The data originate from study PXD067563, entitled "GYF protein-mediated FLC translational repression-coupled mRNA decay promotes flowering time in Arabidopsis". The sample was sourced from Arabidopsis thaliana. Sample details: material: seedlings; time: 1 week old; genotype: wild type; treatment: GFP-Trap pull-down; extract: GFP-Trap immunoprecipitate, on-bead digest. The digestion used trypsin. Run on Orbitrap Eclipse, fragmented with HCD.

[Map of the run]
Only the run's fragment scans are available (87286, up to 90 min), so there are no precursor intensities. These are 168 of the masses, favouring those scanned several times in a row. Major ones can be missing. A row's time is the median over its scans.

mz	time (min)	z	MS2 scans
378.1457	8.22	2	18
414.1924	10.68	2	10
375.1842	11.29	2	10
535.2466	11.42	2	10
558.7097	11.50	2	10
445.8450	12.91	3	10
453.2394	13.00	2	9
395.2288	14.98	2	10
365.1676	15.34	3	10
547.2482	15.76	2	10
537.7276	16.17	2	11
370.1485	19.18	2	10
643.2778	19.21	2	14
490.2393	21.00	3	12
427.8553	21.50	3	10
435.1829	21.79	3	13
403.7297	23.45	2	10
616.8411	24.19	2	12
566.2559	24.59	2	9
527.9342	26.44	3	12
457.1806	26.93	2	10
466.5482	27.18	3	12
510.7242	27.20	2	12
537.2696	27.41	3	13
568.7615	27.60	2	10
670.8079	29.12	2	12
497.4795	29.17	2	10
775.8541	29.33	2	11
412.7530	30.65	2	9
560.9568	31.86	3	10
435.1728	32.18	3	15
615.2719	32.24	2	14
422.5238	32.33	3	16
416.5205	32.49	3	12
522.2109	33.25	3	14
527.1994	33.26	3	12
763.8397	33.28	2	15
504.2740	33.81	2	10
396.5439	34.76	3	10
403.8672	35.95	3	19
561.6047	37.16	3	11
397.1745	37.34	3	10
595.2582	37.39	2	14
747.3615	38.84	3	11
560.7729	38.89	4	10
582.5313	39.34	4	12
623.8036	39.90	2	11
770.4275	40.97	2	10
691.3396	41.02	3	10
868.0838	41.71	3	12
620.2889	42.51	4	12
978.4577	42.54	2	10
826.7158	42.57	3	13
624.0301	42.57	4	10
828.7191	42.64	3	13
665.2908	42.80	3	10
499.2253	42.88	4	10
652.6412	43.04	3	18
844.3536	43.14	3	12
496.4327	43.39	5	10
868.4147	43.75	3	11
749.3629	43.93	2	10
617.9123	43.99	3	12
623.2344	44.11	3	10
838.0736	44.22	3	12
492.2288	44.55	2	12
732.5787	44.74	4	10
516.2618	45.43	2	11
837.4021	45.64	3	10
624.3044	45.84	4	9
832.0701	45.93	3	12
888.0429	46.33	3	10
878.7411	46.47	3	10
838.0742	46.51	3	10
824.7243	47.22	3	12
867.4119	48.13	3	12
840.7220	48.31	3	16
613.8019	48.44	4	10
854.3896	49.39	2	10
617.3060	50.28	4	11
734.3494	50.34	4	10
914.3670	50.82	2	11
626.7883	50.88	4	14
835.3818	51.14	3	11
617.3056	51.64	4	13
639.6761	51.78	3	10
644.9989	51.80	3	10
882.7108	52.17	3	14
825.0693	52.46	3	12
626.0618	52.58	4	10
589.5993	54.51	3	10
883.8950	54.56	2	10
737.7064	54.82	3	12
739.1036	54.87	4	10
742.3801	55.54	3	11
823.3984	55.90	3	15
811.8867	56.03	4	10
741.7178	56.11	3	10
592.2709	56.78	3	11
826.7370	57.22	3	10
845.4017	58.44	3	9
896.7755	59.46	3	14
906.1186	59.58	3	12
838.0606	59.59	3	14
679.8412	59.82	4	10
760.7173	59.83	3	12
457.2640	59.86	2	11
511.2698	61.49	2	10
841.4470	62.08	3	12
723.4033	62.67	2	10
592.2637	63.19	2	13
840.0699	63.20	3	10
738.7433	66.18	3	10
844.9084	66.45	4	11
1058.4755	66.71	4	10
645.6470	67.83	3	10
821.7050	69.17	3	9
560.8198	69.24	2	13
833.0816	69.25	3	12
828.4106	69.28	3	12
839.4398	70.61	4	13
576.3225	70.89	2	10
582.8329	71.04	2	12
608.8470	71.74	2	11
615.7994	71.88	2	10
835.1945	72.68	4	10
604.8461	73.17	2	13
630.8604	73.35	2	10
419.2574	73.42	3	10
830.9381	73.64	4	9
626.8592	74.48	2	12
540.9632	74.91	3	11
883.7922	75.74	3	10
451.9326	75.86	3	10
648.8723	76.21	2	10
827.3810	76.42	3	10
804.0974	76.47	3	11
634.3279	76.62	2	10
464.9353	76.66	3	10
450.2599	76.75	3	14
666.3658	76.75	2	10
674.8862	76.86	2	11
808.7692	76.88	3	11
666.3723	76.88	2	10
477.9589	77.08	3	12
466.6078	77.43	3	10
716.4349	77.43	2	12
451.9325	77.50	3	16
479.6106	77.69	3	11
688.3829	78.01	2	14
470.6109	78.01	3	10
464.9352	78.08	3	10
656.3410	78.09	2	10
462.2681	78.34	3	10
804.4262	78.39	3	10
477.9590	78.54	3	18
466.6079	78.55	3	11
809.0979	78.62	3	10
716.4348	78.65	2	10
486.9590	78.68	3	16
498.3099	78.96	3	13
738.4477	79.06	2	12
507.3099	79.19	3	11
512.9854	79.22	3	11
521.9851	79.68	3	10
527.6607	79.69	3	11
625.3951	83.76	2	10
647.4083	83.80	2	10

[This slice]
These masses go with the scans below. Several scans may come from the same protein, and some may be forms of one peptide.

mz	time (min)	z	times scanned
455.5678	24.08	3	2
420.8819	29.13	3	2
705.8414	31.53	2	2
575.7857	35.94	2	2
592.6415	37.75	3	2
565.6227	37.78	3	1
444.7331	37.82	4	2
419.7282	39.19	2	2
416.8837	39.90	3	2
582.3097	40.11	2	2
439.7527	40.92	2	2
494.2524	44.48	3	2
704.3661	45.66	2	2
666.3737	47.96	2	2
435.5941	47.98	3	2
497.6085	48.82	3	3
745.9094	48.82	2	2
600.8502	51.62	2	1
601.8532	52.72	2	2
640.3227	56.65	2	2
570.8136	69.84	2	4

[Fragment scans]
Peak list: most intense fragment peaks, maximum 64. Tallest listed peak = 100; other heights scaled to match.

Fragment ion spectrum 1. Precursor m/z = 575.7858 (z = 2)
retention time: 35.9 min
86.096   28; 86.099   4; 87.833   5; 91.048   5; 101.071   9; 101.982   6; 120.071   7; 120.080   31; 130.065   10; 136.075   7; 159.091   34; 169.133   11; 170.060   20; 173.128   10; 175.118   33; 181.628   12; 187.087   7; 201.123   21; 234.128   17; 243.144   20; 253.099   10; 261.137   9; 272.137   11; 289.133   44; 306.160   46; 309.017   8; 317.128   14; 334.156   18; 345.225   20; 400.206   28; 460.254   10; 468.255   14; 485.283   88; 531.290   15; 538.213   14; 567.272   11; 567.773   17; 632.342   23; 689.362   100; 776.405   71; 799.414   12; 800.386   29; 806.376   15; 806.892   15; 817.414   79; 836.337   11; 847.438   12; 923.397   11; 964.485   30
Top hit: WFQGTADAVR [0.99]
Annotation:
689.36,y7
817.41,y8
306.16,a2
159.09,W immonium
175.12,y1
120.08,F immonium
964.49,y9
800.39,y8-17
400.21,y8-18^2
632.34,y6
345.23,y3
334.16,b2
531.29,y5
799.41,y8-18
567.27,p-17^2
460.25,y4
101.07,Q immonium

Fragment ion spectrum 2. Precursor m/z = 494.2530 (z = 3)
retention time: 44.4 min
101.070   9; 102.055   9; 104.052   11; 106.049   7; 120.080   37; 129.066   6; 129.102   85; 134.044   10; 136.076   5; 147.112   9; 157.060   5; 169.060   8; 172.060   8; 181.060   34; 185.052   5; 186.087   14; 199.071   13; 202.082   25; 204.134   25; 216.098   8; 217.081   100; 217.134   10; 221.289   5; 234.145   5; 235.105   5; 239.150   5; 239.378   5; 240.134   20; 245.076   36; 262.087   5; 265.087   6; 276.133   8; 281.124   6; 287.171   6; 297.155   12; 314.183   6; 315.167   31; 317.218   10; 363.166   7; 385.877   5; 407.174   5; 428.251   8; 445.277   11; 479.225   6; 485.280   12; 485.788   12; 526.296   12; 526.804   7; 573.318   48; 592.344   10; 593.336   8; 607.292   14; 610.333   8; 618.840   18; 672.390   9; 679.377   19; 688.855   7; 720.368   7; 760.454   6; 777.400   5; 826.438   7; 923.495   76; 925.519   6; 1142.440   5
Top hit: DEGQKPFSFQIGK [0.99]
Annotation:
217.08,a2
129.10,y1-18
923.50,y8
120.08,F immonium
245.08,b2
204.13,y2
679.38,y6
618.84,y11^2
186.09,int GQ
526.30,y9^2
445.28,y4
592.34,y5
317.22,y3
101.07,Q immonium
147.11,y1
102.06,E immonium
276.13,int FQ
428.25,y4-17
720.37,int PFSFQI
826.44,y7
363.17,int SFQ
314.18,int GQK
479.23,int PFSF
235.11,int FS

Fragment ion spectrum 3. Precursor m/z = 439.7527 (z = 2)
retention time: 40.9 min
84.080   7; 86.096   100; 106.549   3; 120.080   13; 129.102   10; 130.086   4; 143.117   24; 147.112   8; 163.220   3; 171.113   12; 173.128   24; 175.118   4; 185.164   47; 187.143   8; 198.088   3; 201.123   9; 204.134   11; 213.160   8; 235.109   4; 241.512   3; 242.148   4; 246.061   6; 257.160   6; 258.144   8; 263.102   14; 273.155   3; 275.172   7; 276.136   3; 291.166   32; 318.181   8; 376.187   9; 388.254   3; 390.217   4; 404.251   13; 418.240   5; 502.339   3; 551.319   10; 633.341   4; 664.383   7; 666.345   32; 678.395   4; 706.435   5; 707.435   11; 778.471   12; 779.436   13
Top hit: VIDFISGK [0.98]
Annotation:
86.10,L/I immonium
185.16,a2
666.35,y6
291.17,y3
173.13,int IS-28
263.10,int DF
404.25,y4
120.08,F immonium
779.44,y7
204.13,y2
129.10,y1-18
551.32,y5
376.19,int IDF
201.12,int IS
258.14,int ISG
147.11,y1
213.16,b2
84.08,K-17 immonium
130.09,y1-17
235.11,int DF-28
390.22,y7^2
273.16,y3-18

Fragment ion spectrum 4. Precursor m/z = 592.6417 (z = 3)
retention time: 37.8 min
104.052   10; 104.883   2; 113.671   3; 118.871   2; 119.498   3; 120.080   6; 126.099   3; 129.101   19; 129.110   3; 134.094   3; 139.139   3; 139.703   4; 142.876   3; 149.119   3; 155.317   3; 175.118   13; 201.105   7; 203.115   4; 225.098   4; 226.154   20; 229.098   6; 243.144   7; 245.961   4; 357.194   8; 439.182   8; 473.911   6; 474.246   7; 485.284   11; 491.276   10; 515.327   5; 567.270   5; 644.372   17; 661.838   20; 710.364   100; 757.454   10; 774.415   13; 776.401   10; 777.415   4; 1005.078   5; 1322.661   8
Top hit: MPKPPEDSHLEQIVR [0.99]
Annotation:
710.36,y12^2
661.84,y11^2
226.15,int PK
644.37,y5
175.12,y1
774.42,y13^2
104.05,M immonium
757.45,y6
491.28,y8^2
357.19,b3
1322.66,y11
439.18,int PPED
201.11,a2
474.25,y12^3 13C
473.91,y12^3
229.10,b2
515.33,y4
225.10,int SH

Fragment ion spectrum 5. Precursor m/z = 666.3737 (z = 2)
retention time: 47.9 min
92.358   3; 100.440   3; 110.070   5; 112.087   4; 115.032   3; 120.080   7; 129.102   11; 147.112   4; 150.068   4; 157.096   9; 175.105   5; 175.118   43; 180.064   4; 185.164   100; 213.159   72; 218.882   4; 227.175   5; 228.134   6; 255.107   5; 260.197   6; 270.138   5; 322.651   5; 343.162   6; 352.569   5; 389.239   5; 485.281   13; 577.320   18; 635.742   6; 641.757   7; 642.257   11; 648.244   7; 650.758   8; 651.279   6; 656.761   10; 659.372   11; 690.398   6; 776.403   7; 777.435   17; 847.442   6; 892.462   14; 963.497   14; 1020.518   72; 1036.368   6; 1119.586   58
Top hit: VIVGADSLSTELK [0.99]
Annotation:
185.16,a2
1020.52,y10
213.16,b2
1119.59,y11
577.32,y5
777.44,y7
963.50,y9
892.46,y8
129.10,y1-18
157.10,int VG
690.40,y6
228.13,int VGA
343.16,int VGAD
260.20,y2
389.24,y3
147.11,y1

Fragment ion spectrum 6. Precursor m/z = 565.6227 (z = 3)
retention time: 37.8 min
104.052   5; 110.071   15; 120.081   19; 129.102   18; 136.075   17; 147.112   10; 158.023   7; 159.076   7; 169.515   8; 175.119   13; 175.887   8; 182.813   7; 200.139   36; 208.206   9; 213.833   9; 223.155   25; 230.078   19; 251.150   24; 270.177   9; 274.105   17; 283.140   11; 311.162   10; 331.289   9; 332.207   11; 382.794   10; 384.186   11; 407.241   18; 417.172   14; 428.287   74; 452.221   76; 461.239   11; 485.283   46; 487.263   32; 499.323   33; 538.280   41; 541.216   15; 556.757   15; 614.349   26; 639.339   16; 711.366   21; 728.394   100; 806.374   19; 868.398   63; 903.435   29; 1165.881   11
Top hit: HIVGMTGDGVNDAPALK [0.99]
Annotation:
728.39,y7
428.29,y4
868.40,b9
538.28,b5
499.32,y5
614.35,y6
223.16,a2
251.15,b2
711.37,y7-17
230.08,int ND
129.10,y1-18
407.24,b4
274.11,int TGD
110.07,H immonium
332.21,b3-18
311.16,b6-18^2
147.11,y1
159.08,int TG
104.05,M immonium

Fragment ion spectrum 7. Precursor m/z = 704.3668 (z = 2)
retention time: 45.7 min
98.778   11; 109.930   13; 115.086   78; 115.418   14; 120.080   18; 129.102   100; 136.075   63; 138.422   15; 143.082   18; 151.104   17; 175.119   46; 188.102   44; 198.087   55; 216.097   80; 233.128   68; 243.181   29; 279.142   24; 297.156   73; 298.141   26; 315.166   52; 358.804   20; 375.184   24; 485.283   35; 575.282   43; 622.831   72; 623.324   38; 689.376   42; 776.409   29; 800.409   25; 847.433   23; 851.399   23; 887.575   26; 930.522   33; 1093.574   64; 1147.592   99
Top hit: unidentified

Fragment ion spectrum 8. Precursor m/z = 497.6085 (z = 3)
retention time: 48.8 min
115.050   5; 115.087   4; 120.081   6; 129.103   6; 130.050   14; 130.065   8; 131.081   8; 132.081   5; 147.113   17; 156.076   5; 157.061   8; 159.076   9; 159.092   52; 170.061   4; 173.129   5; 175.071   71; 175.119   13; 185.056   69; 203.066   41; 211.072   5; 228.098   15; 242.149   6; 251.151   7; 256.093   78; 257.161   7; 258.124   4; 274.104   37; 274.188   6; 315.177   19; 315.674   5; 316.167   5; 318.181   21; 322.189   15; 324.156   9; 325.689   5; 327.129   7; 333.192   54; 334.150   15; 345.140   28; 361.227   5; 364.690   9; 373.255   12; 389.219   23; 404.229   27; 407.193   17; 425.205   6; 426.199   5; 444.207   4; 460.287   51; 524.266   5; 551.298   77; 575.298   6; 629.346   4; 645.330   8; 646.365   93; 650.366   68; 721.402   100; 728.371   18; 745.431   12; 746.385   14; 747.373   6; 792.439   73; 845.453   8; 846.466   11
Top hit: IHAPPETVWSVVR [0.99]
Annotation:
646.37,y5
159.09,W immonium
460.29,y4
315.18,y5-17^2
728.37,b7-18
322.19,b3
746.39,b7
175.12,y1
373.26,y3
745.43,y6
364.69,b7-18^2
324.16,int PPE
845.45,b8
645.33,b6
251.15,b2
257.16,y2-17
425.21,int PPET
274.19,y2
629.35,y5-17
Probably co-isolated: DSAAVFAWK [z=2] - y1 147.11, b2 203.07, b3 274.10, y2 333.19, b4 345.14, y3 404.23, b5 444.21, y4 551.30, y5 650.37, y6 721.40, y7 792.44

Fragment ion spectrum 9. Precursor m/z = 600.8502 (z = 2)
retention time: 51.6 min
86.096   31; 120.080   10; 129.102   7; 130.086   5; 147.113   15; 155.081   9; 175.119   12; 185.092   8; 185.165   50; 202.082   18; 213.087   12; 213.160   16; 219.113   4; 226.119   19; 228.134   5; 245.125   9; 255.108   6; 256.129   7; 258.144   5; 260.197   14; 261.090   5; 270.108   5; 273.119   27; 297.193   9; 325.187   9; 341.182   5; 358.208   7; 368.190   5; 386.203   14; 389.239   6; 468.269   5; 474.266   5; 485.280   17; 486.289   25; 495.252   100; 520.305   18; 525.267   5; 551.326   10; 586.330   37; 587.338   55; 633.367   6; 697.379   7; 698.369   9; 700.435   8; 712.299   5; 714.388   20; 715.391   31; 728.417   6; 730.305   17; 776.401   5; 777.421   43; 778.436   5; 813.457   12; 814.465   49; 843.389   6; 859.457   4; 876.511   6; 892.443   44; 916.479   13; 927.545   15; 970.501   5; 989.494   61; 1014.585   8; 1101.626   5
Top hit: VSSLNIIEVAR [0.90]
Annotation:
814.47,y7
86.10,L/I immonium
927.55,y8
175.12,y1
551.33,y10^2
700.44,y6
1014.59,y9
256.13,b3-18
1101.63,y10
474.27,y4

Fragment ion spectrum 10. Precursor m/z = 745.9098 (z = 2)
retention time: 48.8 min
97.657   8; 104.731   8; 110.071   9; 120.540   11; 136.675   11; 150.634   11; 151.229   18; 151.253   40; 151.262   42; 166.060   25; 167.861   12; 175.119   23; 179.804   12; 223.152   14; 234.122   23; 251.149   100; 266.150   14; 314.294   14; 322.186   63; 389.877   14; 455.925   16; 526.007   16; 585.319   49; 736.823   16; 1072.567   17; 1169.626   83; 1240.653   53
The same neutral mass as scan 8, at another charge and at about the same time. The peaks in common include scan 8's b2, b3 and y1.
Top hit: IHAPPETVWSVVR [0.90]
Annotation:
251.15,b2
1169.63,y10
322.19,b3
1240.65,y11
585.32,y10^2
175.12,y1
1072.57,y9
266.15,int APP
223.15,a2
110.07,H immonium

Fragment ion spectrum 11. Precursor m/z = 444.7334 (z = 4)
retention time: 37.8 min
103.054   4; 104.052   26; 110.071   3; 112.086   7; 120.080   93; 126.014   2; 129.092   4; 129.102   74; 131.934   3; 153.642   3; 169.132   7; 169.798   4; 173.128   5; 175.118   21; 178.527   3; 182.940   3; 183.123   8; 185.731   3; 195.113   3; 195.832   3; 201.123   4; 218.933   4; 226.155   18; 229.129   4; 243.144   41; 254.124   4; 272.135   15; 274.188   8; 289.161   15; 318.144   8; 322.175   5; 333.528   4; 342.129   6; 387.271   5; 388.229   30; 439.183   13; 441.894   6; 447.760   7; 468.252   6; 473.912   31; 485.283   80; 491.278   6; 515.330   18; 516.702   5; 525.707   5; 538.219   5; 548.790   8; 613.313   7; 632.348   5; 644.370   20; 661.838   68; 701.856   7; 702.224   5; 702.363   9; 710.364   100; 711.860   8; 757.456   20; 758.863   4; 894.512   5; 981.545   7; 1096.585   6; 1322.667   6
The same neutral mass as scan 4, in a different charge state and at about the same time. Shared peaks include that scan's y4, y5, y6, y8^2, y11, y11^2, y12^2 and y12^3.
Top hit: MPKPPEDSHLEQIVR [0.99]
Annotation:
710.36,y12^2
661.84,y11^2
473.91,y12^3
104.05,M immonium
175.12,y1
644.37,y5
757.46,y6
515.33,y4
226.16,int PK
439.18,int PPED
702.36,y12-17^2 13C
548.79,y9^2
274.19,y2
981.55,y8
613.31,y10^2
701.86,y12-17^2
112.09,R-17 immonium
447.76,y7^2
342.13,int PED
491.28,y8^2
1322.67,y11
1096.59,y9
387.27,y3
894.51,y7
110.07,H immonium
195.11,int PP

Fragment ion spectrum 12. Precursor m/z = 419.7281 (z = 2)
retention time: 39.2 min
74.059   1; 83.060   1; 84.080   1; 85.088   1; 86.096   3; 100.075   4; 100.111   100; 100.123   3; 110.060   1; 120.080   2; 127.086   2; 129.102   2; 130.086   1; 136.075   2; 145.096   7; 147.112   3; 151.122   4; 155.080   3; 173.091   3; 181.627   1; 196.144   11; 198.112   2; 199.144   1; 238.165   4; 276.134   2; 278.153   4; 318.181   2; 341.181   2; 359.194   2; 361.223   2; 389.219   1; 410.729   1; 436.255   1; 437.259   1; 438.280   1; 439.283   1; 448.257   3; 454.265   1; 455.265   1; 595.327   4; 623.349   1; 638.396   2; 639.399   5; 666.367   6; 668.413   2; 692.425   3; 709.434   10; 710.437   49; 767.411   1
Top hit: ATAFGLMK [0.99]
Annotation:
145.10,a2
666.37,y6
278.15,y2
595.33,y5
86.10,L/I immonium
173.09,b2
448.26,y4
147.11,y1
155.08,b2-18
120.08,F immonium
129.10,y1-18
74.06,T immonium
130.09,y1-17
84.08,K-17 immonium
767.41,y7
410.73,p-18^2

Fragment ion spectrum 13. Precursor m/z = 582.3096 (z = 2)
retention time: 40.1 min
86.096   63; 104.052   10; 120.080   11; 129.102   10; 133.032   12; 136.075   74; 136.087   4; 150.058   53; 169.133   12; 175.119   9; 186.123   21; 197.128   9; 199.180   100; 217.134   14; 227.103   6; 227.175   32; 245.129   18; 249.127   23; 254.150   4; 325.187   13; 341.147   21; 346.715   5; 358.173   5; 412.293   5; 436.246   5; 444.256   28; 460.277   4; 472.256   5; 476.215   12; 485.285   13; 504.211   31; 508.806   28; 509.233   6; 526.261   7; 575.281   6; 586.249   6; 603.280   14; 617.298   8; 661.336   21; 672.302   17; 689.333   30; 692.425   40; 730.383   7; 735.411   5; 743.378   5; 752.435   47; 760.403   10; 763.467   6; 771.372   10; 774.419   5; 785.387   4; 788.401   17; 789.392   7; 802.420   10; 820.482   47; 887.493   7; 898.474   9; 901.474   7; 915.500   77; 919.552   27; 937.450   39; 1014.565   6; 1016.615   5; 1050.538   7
Top hit: IIGKPENYVM [0.99]
Annotation:
199.18,a2
915.50,b8
136.08,Y immonium
86.10,L/I immonium
150.06,y1
752.44,b7
937.45,y8
227.18,b2
504.21,int PENY
249.13,y2
186.12,int GK
341.15,int PEN
603.28,int PENYV
104.05,M immonium
898.47,b8-17
1050.54,y9
1014.57,b9
227.10,int PE
412.29,b4
735.41,b7-17

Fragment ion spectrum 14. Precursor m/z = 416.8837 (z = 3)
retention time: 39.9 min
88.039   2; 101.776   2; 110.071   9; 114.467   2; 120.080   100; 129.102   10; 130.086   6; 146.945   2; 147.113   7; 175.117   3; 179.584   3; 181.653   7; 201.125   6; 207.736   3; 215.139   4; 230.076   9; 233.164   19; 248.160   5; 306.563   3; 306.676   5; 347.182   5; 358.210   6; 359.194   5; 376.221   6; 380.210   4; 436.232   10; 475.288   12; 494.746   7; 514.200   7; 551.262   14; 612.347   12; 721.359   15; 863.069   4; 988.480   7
Top hit: FLDNFHVQTK [0.99]
Annotation:
120.08,F immonium
233.16,a2
612.35,y5
475.29,y4
129.10,y1-18
110.07,H immonium
230.08,int DN
494.75,y8^2
988.48,y8
514.20,int DNFH
147.11,y1
130.09,y1-17
376.22,y3
358.21,y3-18
306.68,y5^2
248.16,y2
359.19,y3-17
380.21,y6^2
88.04,D immonium

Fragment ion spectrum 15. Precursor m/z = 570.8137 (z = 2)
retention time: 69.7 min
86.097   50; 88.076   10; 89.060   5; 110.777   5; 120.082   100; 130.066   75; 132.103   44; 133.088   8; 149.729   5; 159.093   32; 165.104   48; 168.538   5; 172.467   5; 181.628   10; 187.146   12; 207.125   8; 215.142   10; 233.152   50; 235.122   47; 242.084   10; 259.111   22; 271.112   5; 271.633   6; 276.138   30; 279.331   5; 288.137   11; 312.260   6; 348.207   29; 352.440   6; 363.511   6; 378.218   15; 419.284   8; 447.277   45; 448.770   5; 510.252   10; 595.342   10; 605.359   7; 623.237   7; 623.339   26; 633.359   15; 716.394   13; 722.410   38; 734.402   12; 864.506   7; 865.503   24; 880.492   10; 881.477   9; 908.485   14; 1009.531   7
Top hit: FQPHLVWTL [0.99]
Annotation:
120.08,F immonium
86.10,L/I immonium
233.15,y2
235.12,int PH
447.28,int PHLV
132.10,y1
722.41,b6
159.09,W immonium
276.14,b2
348.21,int PHL
623.34,b5
865.50,y7
259.11,b2-17
633.36,int PHLVW
908.49,b7
734.40,int PHLVWT
288.14,int WT
215.14,y2-18
595.34,a5
880.49,a7
510.25,b4
207.13,int PH-28
1009.53,b8

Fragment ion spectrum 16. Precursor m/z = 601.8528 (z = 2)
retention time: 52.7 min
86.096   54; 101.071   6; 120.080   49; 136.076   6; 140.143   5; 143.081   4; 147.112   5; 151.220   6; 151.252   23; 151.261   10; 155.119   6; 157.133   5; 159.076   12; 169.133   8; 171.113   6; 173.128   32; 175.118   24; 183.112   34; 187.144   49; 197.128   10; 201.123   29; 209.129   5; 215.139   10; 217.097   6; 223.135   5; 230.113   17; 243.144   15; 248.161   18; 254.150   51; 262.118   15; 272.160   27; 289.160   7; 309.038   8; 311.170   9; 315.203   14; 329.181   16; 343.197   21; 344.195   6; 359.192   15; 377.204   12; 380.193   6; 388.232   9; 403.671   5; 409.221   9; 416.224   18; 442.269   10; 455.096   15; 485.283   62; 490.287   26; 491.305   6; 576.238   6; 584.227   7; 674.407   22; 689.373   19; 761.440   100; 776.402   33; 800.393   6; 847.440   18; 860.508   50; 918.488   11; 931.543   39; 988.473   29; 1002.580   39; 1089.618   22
Top hit: LSAAVSAILETK [0.99]
Annotation:
761.44,y7
86.10,L/I immonium
254.15,b3-18
860.51,y8
1002.58,y10
931.54,y9
183.11,b2-18
173.13,a2
201.12,b2
272.16,b3
490.29,y4
1089.62,y11
674.41,y6
343.20,b4
248.16,y2
230.11,int SAA
329.18,int SAAV
359.19,y3-18
315.20,a4
159.08,int SA
377.20,y3
442.27,b5
171.11,int AV
147.11,y1
143.08,int AA

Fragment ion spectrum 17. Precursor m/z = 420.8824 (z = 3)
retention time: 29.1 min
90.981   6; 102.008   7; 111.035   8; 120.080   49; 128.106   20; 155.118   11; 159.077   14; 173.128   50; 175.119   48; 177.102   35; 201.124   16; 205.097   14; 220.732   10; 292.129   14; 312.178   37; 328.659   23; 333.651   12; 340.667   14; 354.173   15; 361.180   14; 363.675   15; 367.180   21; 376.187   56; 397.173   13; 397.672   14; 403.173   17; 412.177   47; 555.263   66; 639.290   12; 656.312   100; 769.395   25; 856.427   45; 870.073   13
Top hit: VTGFSITGGEHR [0.99]
Annotation:
656.31,y6
555.26,y5
173.13,a2
120.08,F immonium
175.12,y1
856.43,y8
312.18,y2
177.10,int GF-28
769.40,y7
328.66,y6^2
201.12,b2
292.13,int GFS
205.10,int GF
159.08,int TG
639.29,y6-17

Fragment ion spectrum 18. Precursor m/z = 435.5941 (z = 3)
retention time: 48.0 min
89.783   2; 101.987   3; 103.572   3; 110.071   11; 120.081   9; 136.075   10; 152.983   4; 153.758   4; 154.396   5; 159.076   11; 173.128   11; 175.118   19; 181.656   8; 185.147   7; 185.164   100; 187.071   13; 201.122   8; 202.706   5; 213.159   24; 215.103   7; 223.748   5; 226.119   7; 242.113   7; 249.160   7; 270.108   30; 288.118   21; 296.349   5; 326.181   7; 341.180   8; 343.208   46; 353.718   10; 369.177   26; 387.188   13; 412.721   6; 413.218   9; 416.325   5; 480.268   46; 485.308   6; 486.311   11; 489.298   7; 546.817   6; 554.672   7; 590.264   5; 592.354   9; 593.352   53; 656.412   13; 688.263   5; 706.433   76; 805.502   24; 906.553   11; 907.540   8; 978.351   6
Top hit: LVDATVLLHPAR [0.99]
Annotation:
185.16,a2
706.43,y6
593.35,y5
343.21,y3
480.27,y4
270.11,int DAT-18
805.50,y7
213.16,b2
288.12,int DAT
175.12,y1
187.07,int DA
387.19,int VDAT
906.55,y8
159.08,int DA-28
110.07,H immonium
173.13,int TV-28
353.72,y6^2
201.12,int TV
326.18,y3-17
215.10,int VD
489.30,y9^2
546.82,y10^2

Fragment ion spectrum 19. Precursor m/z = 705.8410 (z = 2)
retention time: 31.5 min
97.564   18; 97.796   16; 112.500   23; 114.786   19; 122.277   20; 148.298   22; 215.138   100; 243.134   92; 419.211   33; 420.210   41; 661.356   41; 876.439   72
Top hit: LEEYGSAIQDASK [0.90]
Annotation:
215.14,a2
243.13,b2
876.44,y9
661.36,y6
420.21,y4

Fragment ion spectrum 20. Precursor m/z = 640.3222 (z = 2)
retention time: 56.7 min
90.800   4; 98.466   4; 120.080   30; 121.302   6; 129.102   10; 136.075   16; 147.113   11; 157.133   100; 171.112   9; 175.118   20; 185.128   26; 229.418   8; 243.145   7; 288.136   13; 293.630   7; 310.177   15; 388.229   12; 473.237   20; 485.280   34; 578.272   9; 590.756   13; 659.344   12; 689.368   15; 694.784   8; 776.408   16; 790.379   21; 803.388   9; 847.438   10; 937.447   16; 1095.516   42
Top hit: AIGTFMSVYYK [0.99]
Annotation:
157.13,a2
1095.52,y9
120.08,F immonium
185.13,b2
790.38,y6
473.24,y3
937.45,y7
136.08,Y immonium
310.18,y2
659.34,y5
147.11,y1
129.10,y1-18
171.11,int IG

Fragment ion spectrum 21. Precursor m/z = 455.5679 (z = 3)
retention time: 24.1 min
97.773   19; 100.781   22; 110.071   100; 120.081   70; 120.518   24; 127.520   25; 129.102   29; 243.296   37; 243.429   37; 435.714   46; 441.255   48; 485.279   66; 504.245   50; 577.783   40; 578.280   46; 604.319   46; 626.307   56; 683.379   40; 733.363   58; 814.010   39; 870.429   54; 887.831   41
Top hit: IPFHHEMAQVR [0.99]
Annotation:
110.07,H immonium
120.08,F immonium
733.36,y6
626.31,y10^2
870.43,y7
504.25,y8^2
435.71,y7^2
604.32,y5
578.28,y9^2 13C
577.78,y9^2

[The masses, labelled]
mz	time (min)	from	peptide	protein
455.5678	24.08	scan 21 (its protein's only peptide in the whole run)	IPFHHEMAQVR	At3g21360 (rests on one peptide)
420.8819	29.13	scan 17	VTGFSITGGEHR	PYL1
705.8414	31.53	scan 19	LEEYGSAIQDASK	PAPP5
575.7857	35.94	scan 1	WFQGTADAVR	APS1 (or a close relative)
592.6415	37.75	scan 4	MPKPPEDSHLEQIVR	ALS
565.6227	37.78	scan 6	HIVGMTGDGVNDAPALK	AHA2 (or a close relative)
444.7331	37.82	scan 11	MPKPPEDSHLEQIVR	ALS
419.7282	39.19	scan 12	ATAFGLMK	APS1
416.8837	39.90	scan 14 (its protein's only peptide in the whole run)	FLDNFHVQTK	NCL (rests on one peptide)
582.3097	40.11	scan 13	IIGKPENYVM	hypothetical protein (A0A7G2F4B9)
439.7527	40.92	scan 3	VIDFISGK	MTN2
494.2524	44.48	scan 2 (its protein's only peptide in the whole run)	DEGQKPFSFQIGK	FKBP12 (rests on one peptide)
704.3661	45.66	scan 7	no label	-
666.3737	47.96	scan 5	VIVGADSLSTELK	glucose-6-phosphate 1-epimerase (Q9FJY6)
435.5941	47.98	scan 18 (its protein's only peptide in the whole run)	LVDATVLLHPAR	Dienelactone hydrolase domain-containing protein (A0A178VJ10) (rests on one peptide)
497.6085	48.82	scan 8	IHAPPETVWSVVR	PYL1
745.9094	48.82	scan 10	IHAPPETVWSVVR	PYL1
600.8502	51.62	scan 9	VSSLNIIEVAR	Uncharacterized protein (A0A654G6D8)
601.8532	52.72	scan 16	LSAAVSAILETK	hypothetical protein (A0A7G2F4B9)
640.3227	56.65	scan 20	AIGTFMSVYYK	DIM
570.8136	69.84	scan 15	FQPHLVWTL	STR1

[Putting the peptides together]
- Scans 1 and 12: 2 peptides of Glucose-1-phosphate adenylyltransferase small subunit, chloroplastic (APS1, P55228). These scans cover residues 185-194 and 247-254 of its 520 residues. 1 of the peptides could also come from a close relative.
- Scans 8, 10 and 17: 2 peptides of Abscisic acid receptor PYL1 (PYL1, Q8VZS8). These scans cover residues 65-77 and 132-143 of its 221 residues.
- Scans 13 and 16: 2 peptides of hypothetical protein (AT9943_LOCUS18056, A0A7G2F4B9). These scans cover residues 625-634 and 671-682 of its 709 residues.